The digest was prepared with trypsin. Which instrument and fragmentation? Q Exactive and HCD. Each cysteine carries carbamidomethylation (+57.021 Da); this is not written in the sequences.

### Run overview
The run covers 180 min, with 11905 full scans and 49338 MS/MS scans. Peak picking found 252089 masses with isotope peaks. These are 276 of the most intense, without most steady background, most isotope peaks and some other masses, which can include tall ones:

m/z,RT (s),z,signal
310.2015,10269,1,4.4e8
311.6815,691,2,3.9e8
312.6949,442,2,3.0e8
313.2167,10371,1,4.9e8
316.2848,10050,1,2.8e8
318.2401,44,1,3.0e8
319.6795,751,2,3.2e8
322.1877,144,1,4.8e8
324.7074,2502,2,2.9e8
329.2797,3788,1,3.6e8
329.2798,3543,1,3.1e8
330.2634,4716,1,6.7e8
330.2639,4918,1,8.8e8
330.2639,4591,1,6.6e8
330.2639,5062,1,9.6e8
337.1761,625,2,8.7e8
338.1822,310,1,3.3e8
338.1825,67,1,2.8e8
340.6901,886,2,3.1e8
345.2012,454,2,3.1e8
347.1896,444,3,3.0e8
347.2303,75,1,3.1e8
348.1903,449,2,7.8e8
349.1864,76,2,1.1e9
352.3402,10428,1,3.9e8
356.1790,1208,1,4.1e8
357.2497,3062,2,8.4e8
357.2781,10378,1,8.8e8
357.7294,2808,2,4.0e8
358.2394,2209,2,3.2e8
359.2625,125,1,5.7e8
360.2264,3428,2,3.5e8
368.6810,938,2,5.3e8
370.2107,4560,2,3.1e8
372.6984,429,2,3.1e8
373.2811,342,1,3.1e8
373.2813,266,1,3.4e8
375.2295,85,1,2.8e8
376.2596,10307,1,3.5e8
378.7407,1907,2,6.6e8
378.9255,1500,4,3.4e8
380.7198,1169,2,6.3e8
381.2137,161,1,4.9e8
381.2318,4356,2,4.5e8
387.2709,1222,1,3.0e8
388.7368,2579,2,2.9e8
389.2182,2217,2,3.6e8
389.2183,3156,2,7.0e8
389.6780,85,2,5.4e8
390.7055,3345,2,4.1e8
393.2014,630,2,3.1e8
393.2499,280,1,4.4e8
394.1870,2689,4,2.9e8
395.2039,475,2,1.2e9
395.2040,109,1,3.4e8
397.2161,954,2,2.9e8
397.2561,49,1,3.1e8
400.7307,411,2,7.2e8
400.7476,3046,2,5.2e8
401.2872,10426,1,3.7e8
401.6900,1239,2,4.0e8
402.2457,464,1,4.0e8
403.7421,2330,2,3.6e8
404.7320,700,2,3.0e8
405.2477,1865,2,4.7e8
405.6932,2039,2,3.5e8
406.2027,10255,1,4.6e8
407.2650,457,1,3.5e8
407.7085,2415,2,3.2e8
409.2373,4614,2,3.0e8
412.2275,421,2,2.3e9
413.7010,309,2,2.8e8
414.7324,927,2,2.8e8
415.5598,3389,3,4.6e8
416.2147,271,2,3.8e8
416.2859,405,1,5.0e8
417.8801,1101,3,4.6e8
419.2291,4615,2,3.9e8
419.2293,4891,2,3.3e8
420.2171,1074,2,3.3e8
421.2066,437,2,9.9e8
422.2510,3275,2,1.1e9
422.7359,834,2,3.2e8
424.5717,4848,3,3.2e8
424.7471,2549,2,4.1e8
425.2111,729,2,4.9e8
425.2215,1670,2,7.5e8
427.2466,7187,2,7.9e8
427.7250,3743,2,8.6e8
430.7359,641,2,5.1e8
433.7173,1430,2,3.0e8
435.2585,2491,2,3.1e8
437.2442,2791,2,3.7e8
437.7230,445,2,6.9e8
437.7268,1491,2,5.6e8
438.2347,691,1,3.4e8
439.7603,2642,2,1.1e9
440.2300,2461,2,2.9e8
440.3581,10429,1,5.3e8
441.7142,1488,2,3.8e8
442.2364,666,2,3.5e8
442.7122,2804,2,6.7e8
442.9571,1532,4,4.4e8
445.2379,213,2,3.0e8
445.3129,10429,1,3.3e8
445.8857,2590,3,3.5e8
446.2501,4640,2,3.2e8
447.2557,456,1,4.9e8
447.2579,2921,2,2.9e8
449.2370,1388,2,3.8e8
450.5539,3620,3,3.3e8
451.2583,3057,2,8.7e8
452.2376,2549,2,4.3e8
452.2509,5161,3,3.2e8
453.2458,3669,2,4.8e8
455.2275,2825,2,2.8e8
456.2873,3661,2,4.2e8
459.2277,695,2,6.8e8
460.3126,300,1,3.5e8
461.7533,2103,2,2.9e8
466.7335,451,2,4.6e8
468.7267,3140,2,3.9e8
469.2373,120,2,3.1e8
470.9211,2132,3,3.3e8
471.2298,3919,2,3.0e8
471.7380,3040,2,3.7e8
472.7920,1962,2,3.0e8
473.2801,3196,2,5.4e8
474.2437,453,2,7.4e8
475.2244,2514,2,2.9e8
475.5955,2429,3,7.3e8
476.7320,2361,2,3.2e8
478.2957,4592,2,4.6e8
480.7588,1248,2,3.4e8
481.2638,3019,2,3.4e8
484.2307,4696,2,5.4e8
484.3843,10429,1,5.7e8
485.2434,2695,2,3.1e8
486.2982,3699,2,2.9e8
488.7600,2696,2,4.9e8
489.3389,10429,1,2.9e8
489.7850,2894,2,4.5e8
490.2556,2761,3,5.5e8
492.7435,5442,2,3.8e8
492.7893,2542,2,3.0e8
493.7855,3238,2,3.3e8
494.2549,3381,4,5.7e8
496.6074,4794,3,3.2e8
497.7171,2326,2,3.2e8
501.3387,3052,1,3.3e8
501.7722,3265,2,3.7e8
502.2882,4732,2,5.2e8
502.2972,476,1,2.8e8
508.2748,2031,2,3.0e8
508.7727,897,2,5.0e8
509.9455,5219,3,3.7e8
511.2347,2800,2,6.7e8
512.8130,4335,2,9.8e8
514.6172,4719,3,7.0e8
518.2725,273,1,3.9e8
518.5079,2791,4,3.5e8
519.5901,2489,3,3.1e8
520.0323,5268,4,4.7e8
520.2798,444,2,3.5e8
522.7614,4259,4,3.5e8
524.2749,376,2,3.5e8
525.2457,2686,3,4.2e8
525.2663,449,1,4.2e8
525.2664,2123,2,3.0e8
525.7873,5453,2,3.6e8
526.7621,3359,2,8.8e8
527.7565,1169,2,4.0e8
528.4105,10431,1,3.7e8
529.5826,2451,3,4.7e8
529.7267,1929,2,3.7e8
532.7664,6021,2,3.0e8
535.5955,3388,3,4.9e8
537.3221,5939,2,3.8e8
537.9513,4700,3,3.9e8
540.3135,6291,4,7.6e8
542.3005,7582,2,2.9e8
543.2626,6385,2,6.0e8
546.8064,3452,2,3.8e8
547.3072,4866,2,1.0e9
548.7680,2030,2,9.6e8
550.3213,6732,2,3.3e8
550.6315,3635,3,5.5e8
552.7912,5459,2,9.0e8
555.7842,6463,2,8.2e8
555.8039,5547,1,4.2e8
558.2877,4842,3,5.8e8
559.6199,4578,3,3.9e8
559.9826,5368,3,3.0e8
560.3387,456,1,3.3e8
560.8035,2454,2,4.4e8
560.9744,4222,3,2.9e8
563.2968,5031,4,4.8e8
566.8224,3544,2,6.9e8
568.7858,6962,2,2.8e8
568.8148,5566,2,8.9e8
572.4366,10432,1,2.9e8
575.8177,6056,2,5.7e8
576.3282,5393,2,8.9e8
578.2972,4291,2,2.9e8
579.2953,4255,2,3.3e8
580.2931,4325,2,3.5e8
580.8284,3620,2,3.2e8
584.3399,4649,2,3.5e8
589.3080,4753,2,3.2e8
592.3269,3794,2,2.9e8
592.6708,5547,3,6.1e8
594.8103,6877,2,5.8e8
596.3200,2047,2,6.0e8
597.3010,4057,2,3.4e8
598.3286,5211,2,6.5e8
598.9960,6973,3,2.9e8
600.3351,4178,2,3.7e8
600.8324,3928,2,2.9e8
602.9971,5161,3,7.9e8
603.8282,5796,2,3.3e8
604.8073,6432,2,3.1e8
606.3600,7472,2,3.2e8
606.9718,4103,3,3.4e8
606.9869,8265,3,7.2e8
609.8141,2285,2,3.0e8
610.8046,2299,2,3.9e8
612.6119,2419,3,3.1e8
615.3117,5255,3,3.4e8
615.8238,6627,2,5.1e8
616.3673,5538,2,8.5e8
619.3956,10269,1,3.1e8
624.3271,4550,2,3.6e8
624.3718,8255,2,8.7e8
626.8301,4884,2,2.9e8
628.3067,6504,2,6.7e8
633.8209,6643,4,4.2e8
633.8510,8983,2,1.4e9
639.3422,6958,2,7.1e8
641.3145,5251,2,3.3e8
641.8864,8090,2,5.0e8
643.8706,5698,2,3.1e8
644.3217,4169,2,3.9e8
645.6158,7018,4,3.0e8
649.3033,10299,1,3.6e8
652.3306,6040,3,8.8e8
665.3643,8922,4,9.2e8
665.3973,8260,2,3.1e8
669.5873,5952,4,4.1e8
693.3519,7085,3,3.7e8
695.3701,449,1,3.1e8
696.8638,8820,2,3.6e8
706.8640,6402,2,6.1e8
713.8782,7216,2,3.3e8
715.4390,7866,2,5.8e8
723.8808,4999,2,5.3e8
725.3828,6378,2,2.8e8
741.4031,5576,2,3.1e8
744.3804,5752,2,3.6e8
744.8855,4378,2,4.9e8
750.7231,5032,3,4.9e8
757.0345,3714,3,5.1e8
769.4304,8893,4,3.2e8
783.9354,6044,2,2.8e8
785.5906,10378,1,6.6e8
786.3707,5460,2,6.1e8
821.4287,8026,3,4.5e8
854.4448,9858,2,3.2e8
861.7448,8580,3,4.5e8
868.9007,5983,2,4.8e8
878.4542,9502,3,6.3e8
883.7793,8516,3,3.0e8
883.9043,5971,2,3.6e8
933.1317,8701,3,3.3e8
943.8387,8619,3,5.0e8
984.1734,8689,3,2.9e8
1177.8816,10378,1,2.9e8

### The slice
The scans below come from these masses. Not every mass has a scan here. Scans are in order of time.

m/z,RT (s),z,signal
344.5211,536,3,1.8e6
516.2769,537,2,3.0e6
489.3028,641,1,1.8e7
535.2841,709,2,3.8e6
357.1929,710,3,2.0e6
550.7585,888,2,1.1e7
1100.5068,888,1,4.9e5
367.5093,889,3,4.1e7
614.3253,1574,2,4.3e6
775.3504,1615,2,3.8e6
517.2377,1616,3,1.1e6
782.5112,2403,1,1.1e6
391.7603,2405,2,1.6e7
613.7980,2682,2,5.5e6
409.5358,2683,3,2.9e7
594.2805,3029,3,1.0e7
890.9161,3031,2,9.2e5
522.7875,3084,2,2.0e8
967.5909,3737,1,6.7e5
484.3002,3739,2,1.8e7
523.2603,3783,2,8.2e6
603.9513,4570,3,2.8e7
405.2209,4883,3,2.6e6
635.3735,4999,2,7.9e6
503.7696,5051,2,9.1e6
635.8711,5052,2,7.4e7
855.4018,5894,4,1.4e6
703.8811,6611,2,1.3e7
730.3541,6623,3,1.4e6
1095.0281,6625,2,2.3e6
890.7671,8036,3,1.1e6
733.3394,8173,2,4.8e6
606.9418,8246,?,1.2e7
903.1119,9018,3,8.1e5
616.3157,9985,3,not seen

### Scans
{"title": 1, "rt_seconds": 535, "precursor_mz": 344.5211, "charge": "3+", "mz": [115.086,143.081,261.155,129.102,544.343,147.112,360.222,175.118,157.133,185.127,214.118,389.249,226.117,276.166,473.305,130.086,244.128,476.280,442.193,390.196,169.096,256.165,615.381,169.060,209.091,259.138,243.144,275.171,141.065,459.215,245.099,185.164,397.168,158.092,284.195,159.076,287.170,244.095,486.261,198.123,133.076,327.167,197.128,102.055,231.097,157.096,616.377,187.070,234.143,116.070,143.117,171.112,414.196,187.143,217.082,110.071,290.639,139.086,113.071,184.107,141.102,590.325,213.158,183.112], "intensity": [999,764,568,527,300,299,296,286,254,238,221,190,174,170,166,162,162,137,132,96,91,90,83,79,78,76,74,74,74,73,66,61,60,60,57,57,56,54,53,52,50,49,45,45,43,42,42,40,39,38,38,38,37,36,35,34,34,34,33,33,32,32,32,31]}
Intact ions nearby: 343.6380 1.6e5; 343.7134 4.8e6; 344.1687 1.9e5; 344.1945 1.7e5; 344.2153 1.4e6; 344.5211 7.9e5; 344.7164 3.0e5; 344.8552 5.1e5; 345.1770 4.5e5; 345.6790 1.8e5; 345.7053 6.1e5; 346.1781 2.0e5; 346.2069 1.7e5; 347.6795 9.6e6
Peptide call: KSENPSITR
Estimated confidence: 99%
Explained peaks:
m/z 102.055: imm(E)
m/z 158.092: y1-NH3
m/z 175.118: y1
m/z 198.123: b2-H2O
m/z 259.138: y2-NH3
m/z 276.166: y2
m/z 287.170: y5(2+)
m/z 327.167: b3-H2O
m/z 389.249: y3
m/z 442.193: b4-NH3
m/z 459.215: b4
m/z 476.280: y4
Another precursor seems to contribute: AAALVNK/2 at m/z 343.71, with b2 143.081, y1 147.112, b3 214.118, y2 261.155, y3 360.222, y4 473.305, y5 544.343, y6 615.381

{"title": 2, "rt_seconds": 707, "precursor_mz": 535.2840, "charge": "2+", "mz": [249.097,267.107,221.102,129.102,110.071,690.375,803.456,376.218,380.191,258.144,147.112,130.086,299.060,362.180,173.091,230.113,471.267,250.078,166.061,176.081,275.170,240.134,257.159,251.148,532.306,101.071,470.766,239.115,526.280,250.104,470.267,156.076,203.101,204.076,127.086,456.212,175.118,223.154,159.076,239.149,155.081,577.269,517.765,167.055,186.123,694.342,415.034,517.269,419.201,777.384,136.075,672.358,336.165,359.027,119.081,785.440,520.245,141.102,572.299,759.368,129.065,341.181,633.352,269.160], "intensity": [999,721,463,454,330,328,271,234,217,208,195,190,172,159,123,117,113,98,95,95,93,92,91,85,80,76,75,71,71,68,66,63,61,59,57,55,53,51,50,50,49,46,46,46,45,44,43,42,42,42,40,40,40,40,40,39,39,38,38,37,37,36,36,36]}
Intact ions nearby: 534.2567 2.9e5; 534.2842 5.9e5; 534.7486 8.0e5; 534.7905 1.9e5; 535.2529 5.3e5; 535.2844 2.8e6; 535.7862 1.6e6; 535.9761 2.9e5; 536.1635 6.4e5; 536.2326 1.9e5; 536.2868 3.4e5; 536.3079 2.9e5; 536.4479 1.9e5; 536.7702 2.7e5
Peptide call: EHLGTGVTQK
Estimated confidence: 99%
Explained peaks:
m/z 101.071: imm(Q)
m/z 110.071: imm(H)
m/z 129.102: y1-H2O
m/z 130.086: y1-NH3
m/z 147.112: y1
m/z 159.076: int GT
m/z 223.154: int HL-CO
m/z 230.113: int TQ
m/z 239.115: a2
m/z 249.097: b2-H2O
m/z 251.148: int HL
m/z 257.159: y2-H2O
m/z 258.144: y2-NH3
m/z 267.107: b2
m/z 275.170: y2
m/z 362.180: b3-H2O
m/z 376.218: y3
m/z 380.191: b3
m/z 419.201: b4-H2O
m/z 470.766: y9(2+)
m/z 520.245: b5-H2O
m/z 526.280: precursor-H2O(2+)
m/z 532.306: y5
m/z 577.269: b6-H2O
m/z 633.352: y6
m/z 672.358: y7-H2O
m/z 690.375: y7
m/z 694.342: b7
m/z 777.384: b8-H2O
m/z 803.456: y8

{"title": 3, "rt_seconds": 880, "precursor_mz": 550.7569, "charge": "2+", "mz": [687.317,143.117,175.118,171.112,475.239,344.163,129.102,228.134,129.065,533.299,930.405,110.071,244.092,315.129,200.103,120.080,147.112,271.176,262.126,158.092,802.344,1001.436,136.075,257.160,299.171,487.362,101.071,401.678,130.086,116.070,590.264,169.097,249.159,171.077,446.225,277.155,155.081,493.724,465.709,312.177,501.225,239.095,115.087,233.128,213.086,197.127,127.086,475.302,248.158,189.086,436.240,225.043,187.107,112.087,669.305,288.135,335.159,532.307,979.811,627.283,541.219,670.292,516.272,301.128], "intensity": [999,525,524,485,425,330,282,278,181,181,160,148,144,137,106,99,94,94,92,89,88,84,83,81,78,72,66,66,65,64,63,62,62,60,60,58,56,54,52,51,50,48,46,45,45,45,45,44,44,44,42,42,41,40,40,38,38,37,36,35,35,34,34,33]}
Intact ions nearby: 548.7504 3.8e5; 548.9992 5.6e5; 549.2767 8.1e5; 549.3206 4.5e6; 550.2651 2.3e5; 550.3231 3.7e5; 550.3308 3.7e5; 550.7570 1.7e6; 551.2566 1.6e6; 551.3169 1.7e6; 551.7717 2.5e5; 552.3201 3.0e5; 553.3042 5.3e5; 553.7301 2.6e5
Peptide call: VAGADPDYHR
Estimated confidence: 99%
Explained peaks:
m/z 101.071: int AG-CO
m/z 110.071: imm(H)
m/z 112.087: imm(R-NH3)
m/z 129.065: int AG
m/z 136.075: imm(Y)
m/z 143.117: a2
m/z 158.092: y1-NH3
m/z 171.112: b2
m/z 175.118: y1
m/z 200.103: int AGA
m/z 213.086: int DP
m/z 228.134: b3
m/z 244.092: int GAD
m/z 271.176: a4
m/z 299.171: b4
m/z 301.128: int YH
m/z 312.177: y2
m/z 315.129: int AGAD
m/z 335.159: y5-H2O(2+)
m/z 344.163: y5(2+)
m/z 401.678: y6(2+)
m/z 465.709: y8(2+)
m/z 475.239: y3
m/z 501.225: y9(2+)
m/z 590.264: y4
m/z 669.305: y5-H2O
m/z 670.292: y5-NH3
m/z 687.317: y5
m/z 802.344: y6
m/z 930.405: y8
m/z 1001.436: y9

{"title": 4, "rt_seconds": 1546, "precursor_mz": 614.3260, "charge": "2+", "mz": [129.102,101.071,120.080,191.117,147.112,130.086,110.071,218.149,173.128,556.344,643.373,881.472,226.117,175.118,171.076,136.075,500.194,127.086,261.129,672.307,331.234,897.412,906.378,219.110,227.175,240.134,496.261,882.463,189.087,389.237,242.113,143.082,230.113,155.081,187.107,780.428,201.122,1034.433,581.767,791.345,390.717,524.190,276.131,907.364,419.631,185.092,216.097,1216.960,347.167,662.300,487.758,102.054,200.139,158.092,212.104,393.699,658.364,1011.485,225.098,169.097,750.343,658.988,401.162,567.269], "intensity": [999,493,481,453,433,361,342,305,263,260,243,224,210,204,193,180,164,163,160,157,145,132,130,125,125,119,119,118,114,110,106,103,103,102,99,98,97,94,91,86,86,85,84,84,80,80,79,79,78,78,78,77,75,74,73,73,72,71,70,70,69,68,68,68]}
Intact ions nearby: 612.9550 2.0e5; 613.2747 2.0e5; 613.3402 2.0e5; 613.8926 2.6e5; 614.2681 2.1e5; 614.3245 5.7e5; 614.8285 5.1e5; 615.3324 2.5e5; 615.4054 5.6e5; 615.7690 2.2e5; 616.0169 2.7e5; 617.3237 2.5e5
Peptide call: AFQTHSPQIAK
Estimated confidence: 99%
Explained peaks:
m/z 101.071: imm(Q)
m/z 110.071: imm(H)
m/z 120.080: imm(F)
m/z 129.102: y1-H2O
m/z 130.086: y1-NH3
m/z 147.112: y1
m/z 185.092: int SP
m/z 191.117: a2
m/z 200.139: y2-H2O
m/z 201.122: y2-NH3
m/z 218.149: y2
m/z 219.110: b2
m/z 225.098: int HS
m/z 226.117: int PQ
m/z 230.113: int QT
m/z 276.131: int FQ
m/z 331.234: y3
m/z 347.167: b3
m/z 390.717: y7(2+)
m/z 496.261: y9-H2O(2+)
m/z 556.344: y5
m/z 567.269: b5-H2O
m/z 643.373: y6
m/z 672.307: b6
m/z 780.428: y7
m/z 881.472: y8
m/z 897.412: b8

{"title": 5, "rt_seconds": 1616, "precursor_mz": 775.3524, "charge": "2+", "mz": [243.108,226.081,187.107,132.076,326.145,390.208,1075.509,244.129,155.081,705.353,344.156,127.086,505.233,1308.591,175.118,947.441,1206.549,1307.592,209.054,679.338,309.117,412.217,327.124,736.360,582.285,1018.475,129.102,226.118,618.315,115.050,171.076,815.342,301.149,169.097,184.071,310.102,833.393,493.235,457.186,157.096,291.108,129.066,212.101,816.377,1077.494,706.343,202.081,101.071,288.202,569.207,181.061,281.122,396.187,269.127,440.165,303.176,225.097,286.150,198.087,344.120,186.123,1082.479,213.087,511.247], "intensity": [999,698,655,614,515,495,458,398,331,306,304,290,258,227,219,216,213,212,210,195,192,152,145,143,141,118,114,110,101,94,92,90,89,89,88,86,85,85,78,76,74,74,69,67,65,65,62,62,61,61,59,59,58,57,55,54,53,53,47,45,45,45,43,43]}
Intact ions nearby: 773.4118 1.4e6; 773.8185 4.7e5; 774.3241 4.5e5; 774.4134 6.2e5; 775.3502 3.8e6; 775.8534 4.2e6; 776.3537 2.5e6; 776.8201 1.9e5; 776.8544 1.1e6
Peptide call: NQTMGANQSIDSQR
Estimated confidence: 99%
Explained peaks:
m/z 101.071: imm(Q)
m/z 129.066: int GA
m/z 175.118: y1
m/z 225.097: b2-H2O
m/z 226.081: b2-NH3
m/z 243.108: b2
m/z 286.150: y2-NH3
m/z 303.176: y2
m/z 326.145: b3-H2O
m/z 327.124: b3-NH3
m/z 344.156: b3
m/z 390.208: y3
m/z 457.186: b4-H2O
m/z 505.233: y4
m/z 618.315: y5
m/z 705.353: y6
m/z 816.377: y7-NH3
m/z 947.441: y8
m/z 1018.475: y9
m/z 1075.509: y10
m/z 1206.549: y11
m/z 1307.592: y12
m/z 1308.591: y12 13C

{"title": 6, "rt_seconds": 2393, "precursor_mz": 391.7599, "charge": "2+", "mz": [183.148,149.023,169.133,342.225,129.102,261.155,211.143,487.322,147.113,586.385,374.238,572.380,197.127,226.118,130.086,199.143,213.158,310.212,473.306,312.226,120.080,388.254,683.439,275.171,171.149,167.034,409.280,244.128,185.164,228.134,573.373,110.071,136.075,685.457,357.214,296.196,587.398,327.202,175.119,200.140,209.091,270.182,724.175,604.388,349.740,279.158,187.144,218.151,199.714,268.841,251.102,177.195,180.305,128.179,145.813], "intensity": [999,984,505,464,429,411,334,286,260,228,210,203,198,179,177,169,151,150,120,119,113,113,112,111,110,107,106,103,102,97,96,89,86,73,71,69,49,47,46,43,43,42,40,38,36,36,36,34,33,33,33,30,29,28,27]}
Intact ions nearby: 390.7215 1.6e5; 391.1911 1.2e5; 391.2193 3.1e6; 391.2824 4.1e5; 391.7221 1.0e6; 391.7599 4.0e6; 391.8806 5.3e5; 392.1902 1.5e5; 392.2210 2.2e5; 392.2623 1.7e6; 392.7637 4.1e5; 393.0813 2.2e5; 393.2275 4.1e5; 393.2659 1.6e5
Peptide call: PVVIINK
Estimated confidence: 90%
Explained peaks:
m/z 129.102: y1-H2O
m/z 130.086: y1-NH3
m/z 147.113: y1
m/z 169.133: a2
m/z 197.127: b2
m/z 244.128: y2-NH3
m/z 261.155: y2
m/z 296.196: b3
m/z 312.226: int VVI
m/z 357.214: y3-NH3
m/z 374.238: y3
m/z 409.280: b4
m/z 487.322: y4
m/z 586.385: y5
m/z 685.457: y6

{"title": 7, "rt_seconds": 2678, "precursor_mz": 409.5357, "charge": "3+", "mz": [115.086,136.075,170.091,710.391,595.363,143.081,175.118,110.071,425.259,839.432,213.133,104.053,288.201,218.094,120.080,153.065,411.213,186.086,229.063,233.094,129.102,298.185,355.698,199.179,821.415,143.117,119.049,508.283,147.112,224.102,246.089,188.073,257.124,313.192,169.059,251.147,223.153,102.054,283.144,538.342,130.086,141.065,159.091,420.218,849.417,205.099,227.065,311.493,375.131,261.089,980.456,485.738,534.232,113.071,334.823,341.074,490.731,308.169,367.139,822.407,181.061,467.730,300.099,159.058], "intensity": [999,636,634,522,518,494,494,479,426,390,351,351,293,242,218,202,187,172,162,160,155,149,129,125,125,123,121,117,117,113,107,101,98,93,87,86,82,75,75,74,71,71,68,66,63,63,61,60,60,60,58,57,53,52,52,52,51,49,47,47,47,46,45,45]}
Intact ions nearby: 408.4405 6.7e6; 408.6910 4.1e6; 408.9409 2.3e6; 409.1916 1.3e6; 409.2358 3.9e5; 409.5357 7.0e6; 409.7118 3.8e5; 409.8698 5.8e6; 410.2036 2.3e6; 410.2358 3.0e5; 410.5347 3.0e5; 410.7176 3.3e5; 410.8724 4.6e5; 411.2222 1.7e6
Peptide call: AANMEDGIHIR
Estimated confidence: 99%
Explained peaks:
m/z 102.054: imm(E)
m/z 104.053: imm(M)
m/z 110.071: imm(H)
m/z 115.086: a2
m/z 143.081: b2
m/z 175.118: y1
m/z 186.086: int AN
m/z 213.133: y3(2+)
m/z 218.094: int NM-CO
m/z 223.153: int IH-CO
m/z 233.094: int ME-CO
m/z 246.089: int NM
m/z 251.147: int IH
m/z 257.124: b3
m/z 261.089: int ME
m/z 288.201: y2
m/z 298.185: y5(2+)
m/z 308.169: int GIH
m/z 355.698: y6(2+)
m/z 375.131: int NME
m/z 411.213: y7-H2O(2+)
m/z 420.218: y7(2+)
m/z 425.259: y3
m/z 485.738: y8(2+)
m/z 538.342: y4
m/z 595.363: y5
m/z 710.391: y6
m/z 821.415: y7-H2O
m/z 822.407: y7-NH3
m/z 839.432: y7

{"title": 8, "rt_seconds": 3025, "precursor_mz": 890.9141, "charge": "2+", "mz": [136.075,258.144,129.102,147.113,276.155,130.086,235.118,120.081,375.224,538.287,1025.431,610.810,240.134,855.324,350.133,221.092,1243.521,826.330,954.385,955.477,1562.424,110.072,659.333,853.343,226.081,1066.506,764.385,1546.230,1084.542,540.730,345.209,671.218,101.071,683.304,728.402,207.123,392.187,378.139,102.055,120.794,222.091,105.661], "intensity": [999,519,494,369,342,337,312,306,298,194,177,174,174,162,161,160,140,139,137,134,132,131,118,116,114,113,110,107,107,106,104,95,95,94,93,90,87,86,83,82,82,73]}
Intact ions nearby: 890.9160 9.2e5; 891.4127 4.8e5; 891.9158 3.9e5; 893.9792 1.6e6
Peptide call: YGENPHQQAAFYVEK
Estimated confidence: 99%
Explained peaks:
m/z 101.071: imm(Q)
m/z 102.055: imm(E)
m/z 110.072: imm(H)
m/z 120.081: imm(F)
m/z 129.102: y1-H2O
m/z 130.086: y1-NH3
m/z 136.075: imm(Y)
m/z 147.113: y1
m/z 207.123: int PH-CO
m/z 221.092: b2
m/z 235.118: int PH
m/z 258.144: y2-H2O
m/z 276.155: y2
m/z 350.133: b3
m/z 375.224: y3
m/z 538.287: y4
m/z 610.810: y10(2+)
m/z 659.333: y11(2+)
m/z 955.477: y8

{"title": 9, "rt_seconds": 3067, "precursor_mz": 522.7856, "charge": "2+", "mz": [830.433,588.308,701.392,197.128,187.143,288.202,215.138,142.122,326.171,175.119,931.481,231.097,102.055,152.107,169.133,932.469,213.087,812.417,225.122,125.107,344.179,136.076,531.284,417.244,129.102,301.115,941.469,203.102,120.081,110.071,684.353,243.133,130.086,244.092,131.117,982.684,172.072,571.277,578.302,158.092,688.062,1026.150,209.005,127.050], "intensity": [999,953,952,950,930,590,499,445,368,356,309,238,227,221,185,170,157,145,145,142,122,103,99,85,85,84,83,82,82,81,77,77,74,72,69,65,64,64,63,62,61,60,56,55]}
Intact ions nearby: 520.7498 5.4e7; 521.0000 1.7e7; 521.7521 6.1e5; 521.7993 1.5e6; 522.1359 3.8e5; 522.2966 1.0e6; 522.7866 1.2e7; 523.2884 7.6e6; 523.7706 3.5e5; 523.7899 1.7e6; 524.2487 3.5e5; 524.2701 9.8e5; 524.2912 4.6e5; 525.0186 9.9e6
Peptide call: LTELGNEIR
Estimated confidence: 99%
Explained peaks:
m/z 102.055: imm(E)
m/z 158.092: y1-NH3
m/z 172.072: int GN
m/z 175.119: y1
m/z 187.143: a2
m/z 197.128: b2-H2O
m/z 203.102: int TE-CO
m/z 213.087: int TE-H2O
m/z 215.138: b2
m/z 225.122: int EL-H2O
m/z 231.097: int TE
m/z 243.133: int EL
m/z 244.092: int NE
m/z 288.202: y2
m/z 301.115: int GNE
m/z 326.171: b3-H2O
m/z 344.179: b3
m/z 417.244: y3
m/z 531.284: y4
m/z 571.277: y5-NH3
m/z 588.308: y5
m/z 701.392: y6
m/z 812.417: y7-H2O
m/z 830.433: y7
m/z 931.481: y8

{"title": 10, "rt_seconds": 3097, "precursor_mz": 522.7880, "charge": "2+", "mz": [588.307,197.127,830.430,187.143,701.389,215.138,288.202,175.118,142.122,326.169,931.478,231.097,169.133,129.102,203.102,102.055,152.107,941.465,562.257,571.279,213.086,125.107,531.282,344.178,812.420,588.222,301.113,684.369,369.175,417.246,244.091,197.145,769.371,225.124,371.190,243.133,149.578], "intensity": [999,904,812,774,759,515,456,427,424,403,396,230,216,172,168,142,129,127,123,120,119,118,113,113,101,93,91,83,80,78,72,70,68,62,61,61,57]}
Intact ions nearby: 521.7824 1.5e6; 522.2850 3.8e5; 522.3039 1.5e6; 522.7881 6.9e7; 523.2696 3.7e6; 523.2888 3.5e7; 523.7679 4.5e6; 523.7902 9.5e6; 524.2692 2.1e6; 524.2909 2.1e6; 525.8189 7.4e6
Same precursor as scan 9. The peaks in common include that scan's y1, y2, y3, y4, y5, y6, y7 and y8.
Peptide call: LTELGNEIR
Estimated confidence: 99%
Explained peaks:
m/z 102.055: imm(E)
m/z 175.118: y1
m/z 187.143: a2
m/z 197.127: b2-H2O
m/z 203.102: int TE-CO
m/z 213.086: int TE-H2O
m/z 215.138: b2
m/z 231.097: int TE
m/z 243.133: int EL
m/z 244.091: int NE
m/z 288.202: y2
m/z 301.113: int GNE
m/z 326.169: b3-H2O
m/z 344.178: b3
m/z 417.246: y3
m/z 531.282: y4
m/z 571.279: y5-NH3
m/z 588.307: y5
m/z 684.369: y6-NH3
m/z 701.389: y6
m/z 812.420: y7-H2O
m/z 830.430: y7
m/z 931.478: y8

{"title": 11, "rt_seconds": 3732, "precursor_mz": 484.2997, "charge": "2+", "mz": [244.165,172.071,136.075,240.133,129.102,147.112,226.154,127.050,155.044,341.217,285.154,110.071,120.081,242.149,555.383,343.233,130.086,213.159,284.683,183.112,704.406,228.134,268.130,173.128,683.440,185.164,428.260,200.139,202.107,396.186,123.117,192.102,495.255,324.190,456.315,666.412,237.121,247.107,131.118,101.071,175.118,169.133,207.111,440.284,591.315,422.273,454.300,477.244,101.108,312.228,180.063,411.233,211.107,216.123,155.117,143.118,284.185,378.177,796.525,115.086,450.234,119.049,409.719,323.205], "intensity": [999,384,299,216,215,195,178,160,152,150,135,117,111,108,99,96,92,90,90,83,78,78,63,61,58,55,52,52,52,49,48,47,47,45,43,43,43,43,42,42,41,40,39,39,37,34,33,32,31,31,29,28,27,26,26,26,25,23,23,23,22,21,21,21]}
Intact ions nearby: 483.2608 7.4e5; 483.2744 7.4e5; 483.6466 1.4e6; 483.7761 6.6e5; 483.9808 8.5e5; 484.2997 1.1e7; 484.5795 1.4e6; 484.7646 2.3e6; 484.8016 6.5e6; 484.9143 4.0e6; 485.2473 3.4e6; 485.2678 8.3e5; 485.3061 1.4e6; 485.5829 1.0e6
Peptide call: GNLQVLVPK
Estimated confidence: 99%
Explained peaks:
m/z 101.071: imm(Q)
m/z 101.108: imm(K)
m/z 129.102: y1-H2O
m/z 130.086: y1-NH3
m/z 147.112: y1
m/z 155.044: b2-NH3
m/z 172.071: b2
m/z 185.164: int VL-CO
m/z 200.139: int NL-CO
m/z 213.159: int VL
m/z 226.154: y2-H2O
m/z 228.134: int NL
m/z 242.149: int LQ
m/z 244.165: y2
m/z 268.130: b3-NH3
m/z 285.154: b3
m/z 312.228: int VLV
m/z 341.217: int LQV
m/z 343.233: y3
m/z 396.186: b4-NH3
m/z 440.284: int QVLV
m/z 454.300: int LQVL
m/z 456.315: y4
m/z 495.255: b5-NH3
m/z 555.383: y5
m/z 666.412: y6-NH3
m/z 683.440: y6
m/z 796.525: y7

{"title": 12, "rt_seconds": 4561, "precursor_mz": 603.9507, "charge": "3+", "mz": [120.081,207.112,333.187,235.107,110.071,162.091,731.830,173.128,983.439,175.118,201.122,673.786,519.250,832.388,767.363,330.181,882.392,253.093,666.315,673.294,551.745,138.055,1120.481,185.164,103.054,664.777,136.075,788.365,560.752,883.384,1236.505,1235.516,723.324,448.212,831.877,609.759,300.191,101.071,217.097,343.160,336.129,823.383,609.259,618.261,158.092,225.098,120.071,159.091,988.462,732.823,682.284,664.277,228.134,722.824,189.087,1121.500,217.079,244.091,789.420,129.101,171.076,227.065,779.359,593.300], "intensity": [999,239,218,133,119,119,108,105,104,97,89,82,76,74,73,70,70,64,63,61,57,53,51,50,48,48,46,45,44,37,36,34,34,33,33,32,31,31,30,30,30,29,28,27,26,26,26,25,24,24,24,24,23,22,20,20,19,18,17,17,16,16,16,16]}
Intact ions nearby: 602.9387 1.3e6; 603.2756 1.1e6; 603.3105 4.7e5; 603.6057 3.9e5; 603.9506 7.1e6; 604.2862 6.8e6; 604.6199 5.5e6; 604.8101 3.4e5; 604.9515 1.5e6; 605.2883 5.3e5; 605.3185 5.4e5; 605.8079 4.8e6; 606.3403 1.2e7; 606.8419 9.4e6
Peptide call: FSIVQDHTDTFADSAR
Estimated confidence: 99%
Explained peaks:
m/z 101.071: imm(Q)
m/z 110.071: imm(H)
m/z 120.081: imm(F)
m/z 158.092: y1-NH3
m/z 173.128: int SI-CO
m/z 175.118: y1
m/z 189.087: int TD-CO
m/z 201.122: int SI
m/z 207.112: a2
m/z 217.079: int TD
m/z 217.097: b2-H2O
m/z 225.098: int DH-CO
m/z 228.134: int VQ
m/z 235.107: b2
m/z 244.091: int QD
m/z 253.093: int DH
m/z 300.191: int SIV
m/z 330.181: b3-H2O
m/z 333.187: y3
m/z 343.160: int VQD
m/z 448.212: y4
m/z 519.250: y5
m/z 551.745: y10-H2O(2+)
m/z 560.752: y10(2+)
m/z 609.259: y11-H2O(2+)
m/z 609.759: y11-NH3(2+)
m/z 618.261: y11(2+)
m/z 666.315: y6
m/z 673.294: b12-NH3(2+)
m/z 673.786: y12-NH3(2+)
m/z 682.284: y12(2+)
m/z 722.824: y13-H2O(2+)
m/z 723.324: y13-NH3(2+)
m/z 731.830: y13(2+)
m/z 767.363: y7
m/z 779.359: y14-H2O(2+)
m/z 788.365: y14(2+)
m/z 823.383: y15-NH3(2+)
m/z 831.877: y15(2+)
m/z 882.392: y8
m/z 983.439: y9
m/z 1120.481: y10
m/z 1235.516: y11

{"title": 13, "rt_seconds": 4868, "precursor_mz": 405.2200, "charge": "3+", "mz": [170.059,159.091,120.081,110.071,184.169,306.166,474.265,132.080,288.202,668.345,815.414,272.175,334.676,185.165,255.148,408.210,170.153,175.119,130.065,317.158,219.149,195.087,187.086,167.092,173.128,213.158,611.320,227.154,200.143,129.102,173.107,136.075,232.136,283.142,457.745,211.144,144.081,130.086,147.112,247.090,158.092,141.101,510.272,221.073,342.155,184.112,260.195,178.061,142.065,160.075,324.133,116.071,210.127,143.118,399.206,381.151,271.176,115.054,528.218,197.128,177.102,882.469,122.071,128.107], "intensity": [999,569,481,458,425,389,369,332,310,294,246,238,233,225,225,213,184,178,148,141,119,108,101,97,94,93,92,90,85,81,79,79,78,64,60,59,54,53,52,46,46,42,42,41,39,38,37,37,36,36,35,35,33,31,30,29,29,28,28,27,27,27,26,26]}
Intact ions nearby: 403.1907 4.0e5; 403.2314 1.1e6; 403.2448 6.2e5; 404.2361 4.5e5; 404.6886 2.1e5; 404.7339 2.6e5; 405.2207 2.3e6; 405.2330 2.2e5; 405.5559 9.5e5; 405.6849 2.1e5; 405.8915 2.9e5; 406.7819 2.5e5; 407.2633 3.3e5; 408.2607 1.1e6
Peptide call: WIVFGHGEIR
Estimated confidence: 99%
Explained peaks:
m/z 110.071: imm(H)
m/z 120.081: imm(F)
m/z 158.092: y1-NH3
m/z 159.091: imm(W)
m/z 167.092: int GH-CO
m/z 175.119: y1
m/z 185.165: int IV-CO
m/z 195.087: int GH
m/z 213.158: int IV
m/z 271.176: y2-NH3
m/z 272.175: a2
m/z 288.202: y2
m/z 306.166: y5(2+)
m/z 334.676: y6(2+)
m/z 342.155: int FGH
m/z 381.151: int GHGE
m/z 399.206: b7(2+)
m/z 408.210: y7(2+)
m/z 457.745: y8(2+)
m/z 474.265: y4
m/z 611.320: y5
m/z 668.345: y6
m/z 815.414: y7

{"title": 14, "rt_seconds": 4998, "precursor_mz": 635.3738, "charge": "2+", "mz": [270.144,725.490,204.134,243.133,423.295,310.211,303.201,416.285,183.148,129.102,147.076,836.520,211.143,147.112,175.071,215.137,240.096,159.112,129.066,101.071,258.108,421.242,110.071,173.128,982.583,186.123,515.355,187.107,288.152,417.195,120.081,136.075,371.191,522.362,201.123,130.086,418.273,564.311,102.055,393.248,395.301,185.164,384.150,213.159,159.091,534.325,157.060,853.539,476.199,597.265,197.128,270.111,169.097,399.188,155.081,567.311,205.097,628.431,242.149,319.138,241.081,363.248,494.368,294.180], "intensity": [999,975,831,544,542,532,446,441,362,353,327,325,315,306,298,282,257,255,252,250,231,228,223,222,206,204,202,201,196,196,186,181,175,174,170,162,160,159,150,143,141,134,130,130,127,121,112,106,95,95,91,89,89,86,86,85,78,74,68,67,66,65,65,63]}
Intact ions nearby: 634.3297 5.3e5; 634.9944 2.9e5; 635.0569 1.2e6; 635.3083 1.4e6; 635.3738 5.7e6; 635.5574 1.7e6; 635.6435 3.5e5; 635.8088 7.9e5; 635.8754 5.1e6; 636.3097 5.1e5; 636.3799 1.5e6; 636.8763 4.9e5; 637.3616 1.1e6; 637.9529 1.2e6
Peptide call: SSLEQPIVLVGK
Estimated confidence: 99%
Explained peaks:
m/z 101.071: imm(Q)
m/z 102.055: imm(E)
m/z 129.102: y1-H2O
m/z 130.086: y1-NH3
m/z 147.076: a2
m/z 147.112: y1
m/z 157.060: b2-H2O
m/z 173.128: int SL-CO
m/z 175.071: b2
m/z 183.148: int PI-CO
m/z 185.164: int IV-CO
m/z 186.123: y2-H2O
m/z 187.107: y2-NH3
m/z 201.123: int SL
m/z 204.134: y2
m/z 211.143: int PI
m/z 213.159: int IV
m/z 215.137: int LE-CO
m/z 240.096: int EQ-H2O
m/z 243.133: int LE
m/z 258.108: int EQ
m/z 270.144: b3-H2O
m/z 288.152: b3
m/z 303.201: y3
m/z 310.211: int PIV
m/z 363.248: y7(2+)
m/z 371.191: int LEQ
m/z 399.188: b4-H2O
m/z 416.285: y4
m/z 417.195: b4
m/z 423.295: int PIVL
m/z 515.355: y5
m/z 522.362: int PIVLV
m/z 628.431: y6
m/z 725.490: y7
m/z 836.520: y8-NH3
m/z 853.539: y8
m/z 982.583: y9

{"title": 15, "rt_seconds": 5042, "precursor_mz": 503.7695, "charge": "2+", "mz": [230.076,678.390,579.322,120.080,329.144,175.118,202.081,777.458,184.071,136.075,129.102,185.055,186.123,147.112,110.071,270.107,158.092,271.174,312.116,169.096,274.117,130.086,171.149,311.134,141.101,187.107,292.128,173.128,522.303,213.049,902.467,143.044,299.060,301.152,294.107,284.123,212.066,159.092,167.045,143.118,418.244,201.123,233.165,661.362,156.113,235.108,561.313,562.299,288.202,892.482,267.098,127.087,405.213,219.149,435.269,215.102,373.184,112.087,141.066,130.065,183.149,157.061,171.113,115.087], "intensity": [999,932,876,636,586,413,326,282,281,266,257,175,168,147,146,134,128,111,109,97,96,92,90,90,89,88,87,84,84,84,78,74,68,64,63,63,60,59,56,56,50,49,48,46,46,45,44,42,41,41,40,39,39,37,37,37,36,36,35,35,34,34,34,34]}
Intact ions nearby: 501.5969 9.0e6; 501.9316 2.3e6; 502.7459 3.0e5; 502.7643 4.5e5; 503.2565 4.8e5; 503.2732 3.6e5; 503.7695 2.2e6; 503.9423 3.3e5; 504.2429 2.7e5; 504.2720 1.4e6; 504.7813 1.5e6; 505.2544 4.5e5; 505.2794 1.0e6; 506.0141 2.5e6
Peptide call: NDVVGSFLR
Estimated confidence: 99%
Explained peaks:
m/z 112.087: imm(R-NH3)
m/z 120.080: imm(F)
m/z 158.092: y1-NH3
m/z 175.118: y1
m/z 187.107: int DV-CO
m/z 202.081: a2
m/z 212.066: b2-H2O
m/z 213.049: b2-NH3
m/z 215.102: int DV
m/z 230.076: b2
m/z 235.108: int SF
m/z 271.174: y2-NH3
m/z 274.117: int GSF-H2O
m/z 288.202: y2
m/z 292.128: int GSF
m/z 301.152: a3
m/z 311.134: b3-H2O
m/z 312.116: b3-NH3
m/z 329.144: b3
m/z 405.213: int GSFL
m/z 418.244: y3-NH3
m/z 435.269: y3
m/z 522.303: y4
m/z 561.313: y5-H2O
m/z 562.299: y5-NH3
m/z 579.322: y5
m/z 661.362: y6-NH3
m/z 678.390: y6
m/z 777.458: y7
m/z 892.482: y8

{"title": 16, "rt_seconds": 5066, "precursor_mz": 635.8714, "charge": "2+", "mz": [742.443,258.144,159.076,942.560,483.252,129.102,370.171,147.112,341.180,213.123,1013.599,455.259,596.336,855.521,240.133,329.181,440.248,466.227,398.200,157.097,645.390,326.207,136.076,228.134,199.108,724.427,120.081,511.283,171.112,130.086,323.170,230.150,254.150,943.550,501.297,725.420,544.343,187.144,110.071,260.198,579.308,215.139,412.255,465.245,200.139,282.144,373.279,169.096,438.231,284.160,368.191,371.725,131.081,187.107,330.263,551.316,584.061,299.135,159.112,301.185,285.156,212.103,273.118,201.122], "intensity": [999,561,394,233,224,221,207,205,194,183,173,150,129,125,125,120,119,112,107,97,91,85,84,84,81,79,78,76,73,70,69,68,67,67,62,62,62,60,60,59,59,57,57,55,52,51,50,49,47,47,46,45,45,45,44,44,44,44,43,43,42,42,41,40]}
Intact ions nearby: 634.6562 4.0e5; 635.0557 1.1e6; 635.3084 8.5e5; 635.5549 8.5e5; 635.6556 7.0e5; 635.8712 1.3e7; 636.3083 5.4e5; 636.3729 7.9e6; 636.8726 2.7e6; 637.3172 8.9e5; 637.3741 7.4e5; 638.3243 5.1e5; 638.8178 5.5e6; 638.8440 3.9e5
Peptide call: TGVASLPTGNLIK
Estimated confidence: 99%
Explained peaks:
m/z 129.102: y1-H2O
m/z 130.086: y1-NH3
m/z 131.081: a2
m/z 147.112: y1
m/z 157.097: int GV
m/z 159.076: b2
m/z 171.112: int VA
m/z 199.108: int PT
m/z 200.139: int NL-CO
m/z 201.122: int SL
m/z 228.134: int NL
m/z 230.150: a3
m/z 240.133: b3-H2O
m/z 258.144: b3
m/z 260.198: y2
m/z 273.118: int TGN
m/z 285.156: int GNL
m/z 301.185: a4
m/z 329.181: b4
m/z 370.171: int PTGN
m/z 371.725: y7(2+)
m/z 373.279: y3
m/z 398.200: b5-H2O
m/z 483.252: int PTGNL
m/z 511.283: b6-H2O
m/z 544.343: y5
m/z 596.336: int PTGNLI
m/z 645.390: y6
m/z 724.427: y7-H2O
m/z 725.420: y7-NH3
m/z 742.443: y7
m/z 855.521: y8
m/z 942.560: y9
m/z 1013.599: y10

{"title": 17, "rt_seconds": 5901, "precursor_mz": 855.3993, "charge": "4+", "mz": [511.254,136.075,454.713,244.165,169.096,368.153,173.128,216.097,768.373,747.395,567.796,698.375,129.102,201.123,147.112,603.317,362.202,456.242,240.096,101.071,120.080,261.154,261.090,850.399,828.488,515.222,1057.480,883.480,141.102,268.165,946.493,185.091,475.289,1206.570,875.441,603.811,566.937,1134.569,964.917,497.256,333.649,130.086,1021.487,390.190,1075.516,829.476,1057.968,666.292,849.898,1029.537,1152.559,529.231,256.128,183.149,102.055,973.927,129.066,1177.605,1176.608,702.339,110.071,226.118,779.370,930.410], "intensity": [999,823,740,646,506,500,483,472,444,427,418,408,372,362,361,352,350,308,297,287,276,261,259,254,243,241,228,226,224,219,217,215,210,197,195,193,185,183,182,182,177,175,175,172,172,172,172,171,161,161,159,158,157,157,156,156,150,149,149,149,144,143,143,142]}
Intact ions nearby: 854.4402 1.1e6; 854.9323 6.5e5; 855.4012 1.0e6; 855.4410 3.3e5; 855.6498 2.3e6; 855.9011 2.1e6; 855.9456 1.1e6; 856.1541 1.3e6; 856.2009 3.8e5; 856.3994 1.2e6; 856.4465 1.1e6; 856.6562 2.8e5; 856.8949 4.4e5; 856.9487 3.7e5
Peptide call: RQEDHIELIASENYCSPAVMEAQGSQLTNK
Estimated confidence: 99%
Explained peaks:
m/z 101.071: imm(Q)
m/z 102.055: imm(E)
m/z 110.071: imm(H)
m/z 129.102: y1-H2O
m/z 130.086: y1-NH3
m/z 136.075: imm(Y)
m/z 141.102: int PA-CO
m/z 147.112: y1
m/z 169.096: int PA
m/z 185.091: int SP
m/z 216.097: int SQ
m/z 256.128: int SPA
m/z 261.090: int ME
m/z 261.154: y2
m/z 268.165: int PAV
m/z 333.649: b5(2+)
m/z 362.202: y3
m/z 390.190: b6(2+)
m/z 454.713: b7(2+)
m/z 475.289: y4
m/z 511.254: b8(2+)
m/z 529.231: b4
m/z 566.937: b14(3+)
m/z 567.796: b9(2+)
m/z 603.317: b10(2+)
m/z 666.292: b5
m/z 702.339: b12-H2O(2+)
m/z 747.395: y7
m/z 768.373: b13(2+)
m/z 779.370: b6
m/z 849.898: b14(2+)
m/z 850.399: b14(2+) 13C
m/z 875.441: y8
m/z 946.493: y9
m/z 964.917: b16-NH3(2+)
m/z 1021.487: b8
m/z 1057.480: b18(2+)
m/z 1134.569: b9
m/z 1206.570: y11

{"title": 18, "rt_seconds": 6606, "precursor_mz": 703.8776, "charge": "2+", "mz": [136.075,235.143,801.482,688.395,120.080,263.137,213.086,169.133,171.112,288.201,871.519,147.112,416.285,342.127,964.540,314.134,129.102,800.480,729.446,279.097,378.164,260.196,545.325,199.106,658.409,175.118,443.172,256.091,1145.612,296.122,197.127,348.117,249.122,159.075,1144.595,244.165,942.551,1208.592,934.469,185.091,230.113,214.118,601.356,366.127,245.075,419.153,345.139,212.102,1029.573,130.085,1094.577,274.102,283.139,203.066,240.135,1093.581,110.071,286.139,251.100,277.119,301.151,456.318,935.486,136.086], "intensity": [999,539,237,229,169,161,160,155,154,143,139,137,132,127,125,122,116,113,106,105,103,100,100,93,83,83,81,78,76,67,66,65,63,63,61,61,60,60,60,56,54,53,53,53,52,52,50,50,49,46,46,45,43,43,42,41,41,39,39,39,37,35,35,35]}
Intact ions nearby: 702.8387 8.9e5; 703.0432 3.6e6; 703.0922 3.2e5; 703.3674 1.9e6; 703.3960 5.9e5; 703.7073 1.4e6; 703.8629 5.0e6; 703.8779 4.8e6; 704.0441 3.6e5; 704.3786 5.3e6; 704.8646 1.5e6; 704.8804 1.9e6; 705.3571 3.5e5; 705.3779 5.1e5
Peptide call: VYDSAAAALEGVIK
Estimated confidence: 99%
Explained peaks:
m/z 129.102: y1-H2O
m/z 130.085: y1-NH3
m/z 136.075: imm(Y)
m/z 147.112: y1
m/z 159.075: int SA
m/z 203.066: int DS
m/z 212.102: int SAA-H2O
m/z 214.118: int AAA
m/z 230.113: int SAA
m/z 235.143: a2
m/z 251.100: int YD-CO
m/z 256.091: int DSA-H2O
m/z 260.196: y2
m/z 263.137: b2
m/z 274.102: int DSA
m/z 279.097: int YD
m/z 286.139: int EGV
m/z 301.151: int SAAA
m/z 345.139: int DSAA
m/z 348.117: int YDS-H2O
m/z 366.127: int YDS
m/z 378.164: b3
m/z 416.285: y4
m/z 545.325: y5
m/z 658.409: y6
m/z 729.446: y7
m/z 800.480: y8
m/z 871.519: y9
m/z 942.551: y10

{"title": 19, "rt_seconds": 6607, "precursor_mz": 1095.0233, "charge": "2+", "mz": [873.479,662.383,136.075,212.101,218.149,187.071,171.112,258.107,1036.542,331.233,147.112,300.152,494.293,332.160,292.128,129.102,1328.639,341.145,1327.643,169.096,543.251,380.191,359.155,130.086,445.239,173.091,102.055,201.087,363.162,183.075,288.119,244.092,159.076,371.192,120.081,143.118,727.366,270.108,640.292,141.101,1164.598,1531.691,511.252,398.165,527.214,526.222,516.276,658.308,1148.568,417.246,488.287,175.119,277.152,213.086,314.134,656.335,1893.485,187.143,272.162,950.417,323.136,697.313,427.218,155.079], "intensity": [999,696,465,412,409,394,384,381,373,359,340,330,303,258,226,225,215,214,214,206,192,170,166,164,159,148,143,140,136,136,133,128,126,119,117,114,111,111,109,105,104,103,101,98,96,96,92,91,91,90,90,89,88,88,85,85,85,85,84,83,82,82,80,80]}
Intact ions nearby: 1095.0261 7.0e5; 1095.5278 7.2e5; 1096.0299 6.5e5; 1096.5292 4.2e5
Peptide call: LGEATGEGFYQYPNPAYLAK
Estimated confidence: 99%
Explained peaks:
m/z 102.055: imm(E)
m/z 120.081: imm(F)
m/z 129.102: y1-H2O
m/z 130.086: y1-NH3
m/z 136.075: imm(Y)
m/z 141.101: int PA-CO
m/z 143.118: a2
m/z 147.112: y1
m/z 155.079: int AT-H2O
m/z 159.076: int TG
m/z 169.096: int PA
m/z 171.112: b2
m/z 173.091: int AT
m/z 183.075: int EA-H2O
m/z 187.071: int GE
m/z 201.087: int EA
m/z 212.101: int PN
m/z 218.149: y2
m/z 244.092: int GEG
m/z 258.107: int GEA
m/z 270.108: int TGE-H2O
m/z 272.162: a3
m/z 277.152: int YL
m/z 288.119: int TGE
m/z 292.128: int YQ
m/z 300.152: b3
m/z 331.233: y3
m/z 332.160: int PAY
m/z 359.155: int GEAT
m/z 371.192: b4
m/z 380.191: int PNPA
m/z 494.293: y4
m/z 511.252: b6-H2O
m/z 516.276: int PAYLA
m/z 543.251: int PNPAY
m/z 640.292: b7-H2O
m/z 656.335: int PNPAYL
m/z 658.308: b7
m/z 662.383: y6
m/z 697.313: b8-H2O
m/z 873.479: y8
m/z 1036.542: y9
m/z 1164.598: y10
m/z 1327.643: y11
m/z 1328.639: y11 13C

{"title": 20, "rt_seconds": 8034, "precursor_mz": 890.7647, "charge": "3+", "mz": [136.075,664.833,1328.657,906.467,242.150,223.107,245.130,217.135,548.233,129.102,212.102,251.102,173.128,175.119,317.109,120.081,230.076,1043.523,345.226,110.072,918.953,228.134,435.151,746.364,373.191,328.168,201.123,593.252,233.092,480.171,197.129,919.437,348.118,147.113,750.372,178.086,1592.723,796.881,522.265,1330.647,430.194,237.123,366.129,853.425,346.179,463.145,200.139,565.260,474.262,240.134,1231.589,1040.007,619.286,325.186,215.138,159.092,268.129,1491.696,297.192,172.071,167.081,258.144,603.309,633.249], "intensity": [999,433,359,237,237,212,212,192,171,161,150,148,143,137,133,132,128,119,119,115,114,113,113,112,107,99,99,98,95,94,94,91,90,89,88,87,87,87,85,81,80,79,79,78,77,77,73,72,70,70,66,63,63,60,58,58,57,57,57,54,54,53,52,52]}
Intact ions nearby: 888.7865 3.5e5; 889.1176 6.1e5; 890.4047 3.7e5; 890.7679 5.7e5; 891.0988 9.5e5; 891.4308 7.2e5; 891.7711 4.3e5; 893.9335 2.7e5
Peptide call: YSDNLGALMITYPSTHGVFEEGIR
Estimated confidence: 99%
Explained peaks:
m/z 110.072: imm(H)
m/z 120.081: imm(F)
m/z 136.075: imm(Y)
m/z 175.119: y1
m/z 197.129: int IT-H2O
m/z 200.139: int NL-CO
m/z 215.138: int IT
m/z 217.135: int LM-CO
m/z 223.107: a2
m/z 228.134: int NL
m/z 230.076: int DN
m/z 233.092: b2-H2O
m/z 242.150: int LGA
m/z 245.130: int LM
m/z 251.102: b2
m/z 317.109: int SDN
m/z 328.168: int MIT-H2O
m/z 345.226: y3
m/z 346.179: int MIT
m/z 348.118: b3-H2O
m/z 366.129: b3
m/z 373.191: int GALM
m/z 430.194: int SDNL
m/z 463.145: b4-NH3
m/z 474.262: y4
m/z 480.171: b4
m/z 522.265: y9(2+)
m/z 565.260: a5
m/z 593.252: b5
m/z 603.309: y5
m/z 633.249: b6-NH3
m/z 664.833: y12(2+)
m/z 746.364: y13(2+)
m/z 750.372: y6
m/z 796.881: y14(2+)
m/z 853.425: y15(2+)
m/z 906.467: y8
m/z 918.953: y16(2+)
m/z 1043.523: y9
m/z 1231.589: y11
m/z 1328.657: y12
m/z 1491.696: y13

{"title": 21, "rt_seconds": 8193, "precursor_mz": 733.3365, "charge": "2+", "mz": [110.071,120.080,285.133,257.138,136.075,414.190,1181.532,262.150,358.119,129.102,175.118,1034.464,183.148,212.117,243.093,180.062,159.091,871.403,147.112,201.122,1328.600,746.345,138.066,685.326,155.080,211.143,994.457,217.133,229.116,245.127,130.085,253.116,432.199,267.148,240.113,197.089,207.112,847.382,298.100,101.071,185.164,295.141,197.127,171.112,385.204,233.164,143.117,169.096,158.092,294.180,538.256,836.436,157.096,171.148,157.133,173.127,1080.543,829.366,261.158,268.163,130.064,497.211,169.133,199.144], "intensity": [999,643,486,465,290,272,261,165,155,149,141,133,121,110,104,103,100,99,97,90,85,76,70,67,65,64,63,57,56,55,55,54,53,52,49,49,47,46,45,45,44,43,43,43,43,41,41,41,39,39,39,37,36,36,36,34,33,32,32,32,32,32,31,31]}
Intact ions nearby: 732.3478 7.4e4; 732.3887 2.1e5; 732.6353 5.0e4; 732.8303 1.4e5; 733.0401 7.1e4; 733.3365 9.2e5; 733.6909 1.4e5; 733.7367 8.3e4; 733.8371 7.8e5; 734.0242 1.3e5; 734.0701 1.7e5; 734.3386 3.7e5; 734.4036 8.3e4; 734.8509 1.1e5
Peptide call: HFFYWFFESR
Estimated confidence: 99%
Explained peaks:
m/z 110.071: imm(H)
m/z 120.080: imm(F)
m/z 136.075: imm(Y)
m/z 158.092: y1-NH3
m/z 159.091: imm(W)
m/z 175.118: y1
m/z 257.138: a2
m/z 262.150: y2
m/z 267.148: int FF-CO
m/z 285.133: b2
m/z 295.141: int FF
m/z 414.190: b3-H2O
m/z 432.199: b3
m/z 497.211: int FYW
m/z 538.256: y4
m/z 685.326: y5
m/z 871.403: y6
m/z 1034.464: y7
m/z 1181.532: y8
m/z 1328.600: y9

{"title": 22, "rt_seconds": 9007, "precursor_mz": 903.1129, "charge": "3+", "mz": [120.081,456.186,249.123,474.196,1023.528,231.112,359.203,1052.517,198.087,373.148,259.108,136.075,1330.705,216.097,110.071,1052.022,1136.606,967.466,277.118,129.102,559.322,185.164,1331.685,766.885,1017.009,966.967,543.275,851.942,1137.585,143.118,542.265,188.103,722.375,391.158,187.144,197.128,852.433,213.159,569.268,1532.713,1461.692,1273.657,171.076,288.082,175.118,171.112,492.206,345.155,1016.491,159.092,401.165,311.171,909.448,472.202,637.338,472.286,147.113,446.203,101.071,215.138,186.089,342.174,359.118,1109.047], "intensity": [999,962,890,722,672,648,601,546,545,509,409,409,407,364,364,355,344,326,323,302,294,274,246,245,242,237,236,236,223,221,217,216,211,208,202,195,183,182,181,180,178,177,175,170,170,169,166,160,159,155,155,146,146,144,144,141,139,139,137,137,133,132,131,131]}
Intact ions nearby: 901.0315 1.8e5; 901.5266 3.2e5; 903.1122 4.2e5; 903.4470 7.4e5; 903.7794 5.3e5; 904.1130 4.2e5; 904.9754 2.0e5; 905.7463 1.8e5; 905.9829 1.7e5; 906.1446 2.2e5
Peptide call: EFNTIAVDDGIAMGHLGMLYSLPSR
Estimated confidence: 99%
Explained peaks:
m/z 110.071: imm(H)
m/z 120.081: imm(F)
m/z 136.075: imm(Y)
m/z 143.118: int AV-CO
m/z 171.112: int AV
m/z 175.118: y1
m/z 187.144: int TI-CO
m/z 188.103: int NT-CO
m/z 197.128: int TI-H2O
m/z 198.087: int NT-H2O
m/z 215.138: int TI
m/z 216.097: int NT
m/z 249.123: a2
m/z 259.108: b2-H2O
m/z 277.118: b2
m/z 288.082: int DDG
m/z 342.174: y3-NH3
m/z 359.203: y3
m/z 373.148: b3-H2O
m/z 391.158: b3
m/z 401.165: int AVDD
m/z 472.286: y4
m/z 474.196: b4-H2O
m/z 492.206: b4
m/z 559.322: y5
m/z 637.338: y11(2+)
m/z 722.375: y6
m/z 766.885: y14(2+)
m/z 851.942: y16(2+)
m/z 909.448: y17(2+)
m/z 966.967: y18(2+)
m/z 967.466: y18(2+) 13C
m/z 1016.491: y19(2+)
m/z 1023.528: y9
m/z 1052.022: y20(2+)
m/z 1052.517: y20(2+) 13C
m/z 1136.606: y10
m/z 1273.657: y11
m/z 1330.705: y12

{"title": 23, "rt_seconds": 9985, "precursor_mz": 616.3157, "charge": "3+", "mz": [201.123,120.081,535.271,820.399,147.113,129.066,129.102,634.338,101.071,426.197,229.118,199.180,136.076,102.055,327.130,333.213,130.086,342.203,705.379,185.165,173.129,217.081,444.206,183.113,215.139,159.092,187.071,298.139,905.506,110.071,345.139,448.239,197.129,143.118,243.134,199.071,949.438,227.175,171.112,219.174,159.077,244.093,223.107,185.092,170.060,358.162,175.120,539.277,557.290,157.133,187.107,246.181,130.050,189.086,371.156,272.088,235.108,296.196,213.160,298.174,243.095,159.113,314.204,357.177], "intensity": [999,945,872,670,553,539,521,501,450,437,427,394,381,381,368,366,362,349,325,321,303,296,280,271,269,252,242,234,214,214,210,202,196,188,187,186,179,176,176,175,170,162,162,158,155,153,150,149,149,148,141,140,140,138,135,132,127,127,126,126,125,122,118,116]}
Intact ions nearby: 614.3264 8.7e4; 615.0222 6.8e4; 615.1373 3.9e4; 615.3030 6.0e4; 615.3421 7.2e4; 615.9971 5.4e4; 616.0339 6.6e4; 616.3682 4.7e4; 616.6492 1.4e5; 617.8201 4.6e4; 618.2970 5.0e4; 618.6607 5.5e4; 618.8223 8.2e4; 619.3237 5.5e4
Peptide call: GADTVIIDLEDAVSDSVK
Estimated confidence: 99%
Explained peaks:
m/z 101.071: a2
m/z 102.055: imm(E)
m/z 129.066: b2
m/z 129.102: y1-H2O
m/z 130.086: y1-NH3
m/z 147.113: y1
m/z 244.093: b3
m/z 246.181: y2
m/z 296.196: int TVI-H2O
m/z 314.204: int TVI
m/z 327.130: b4-H2O
m/z 333.213: y3
m/z 342.203: int IID
m/z 345.139: b4
m/z 358.162: int DLE
m/z 426.197: b5-H2O
m/z 444.206: b5
m/z 448.239: y4
m/z 535.271: y5
m/z 539.277: b6-H2O
m/z 557.290: b6
m/z 634.338: y6
m/z 705.379: y7
m/z 820.399: y8
m/z 949.438: y9

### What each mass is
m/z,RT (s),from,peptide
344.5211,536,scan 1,KSENPSITR
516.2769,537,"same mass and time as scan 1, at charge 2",KSENPSITR
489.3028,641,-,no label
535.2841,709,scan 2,EHLGTGVTQK
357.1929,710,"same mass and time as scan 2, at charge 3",EHLGTGVTQK
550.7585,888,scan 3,VAGADPDYHR
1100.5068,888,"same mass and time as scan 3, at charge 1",VAGADPDYHR
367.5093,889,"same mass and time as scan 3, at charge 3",VAGADPDYHR
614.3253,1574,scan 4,AFQTHSPQIAK
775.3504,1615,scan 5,NQTMGANQSIDSQR
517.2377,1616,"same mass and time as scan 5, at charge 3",NQTMGANQSIDSQR
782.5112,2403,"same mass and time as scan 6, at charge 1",PVVIINK
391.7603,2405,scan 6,PVVIINK
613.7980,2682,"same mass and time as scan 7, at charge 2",AANMEDGIHIR
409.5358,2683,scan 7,AANMEDGIHIR
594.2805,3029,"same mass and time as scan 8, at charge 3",YGENPHQQAAFYVEK
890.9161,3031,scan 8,YGENPHQQAAFYVEK
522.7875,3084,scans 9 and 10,LTELGNEIR
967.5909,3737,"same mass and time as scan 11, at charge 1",GNLQVLVPK
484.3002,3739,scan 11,GNLQVLVPK
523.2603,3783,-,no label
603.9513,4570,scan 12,FSIVQDHTDTFADSAR
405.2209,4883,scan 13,WIVFGHGEIR
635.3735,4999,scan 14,SSLEQPIVLVGK
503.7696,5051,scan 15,NDVVGSFLR
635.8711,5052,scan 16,TGVASLPTGNLIK
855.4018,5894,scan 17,RQEDHIELIASENYCSPAVMEAQGSQLTNK
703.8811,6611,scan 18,VYDSAAAALEGVIK
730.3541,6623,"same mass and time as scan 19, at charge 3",LGEATGEGFYQYPNPAYLAK
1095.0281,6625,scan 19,LGEATGEGFYQYPNPAYLAK
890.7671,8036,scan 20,YSDNLGALMITYPSTHGVFEEGIR
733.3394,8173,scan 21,HFFYWFFESR
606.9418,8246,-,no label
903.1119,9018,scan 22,EFNTIAVDDGIAMGHLGMLYSLPSR
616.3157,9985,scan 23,GADTVIIDLEDAVSDSVK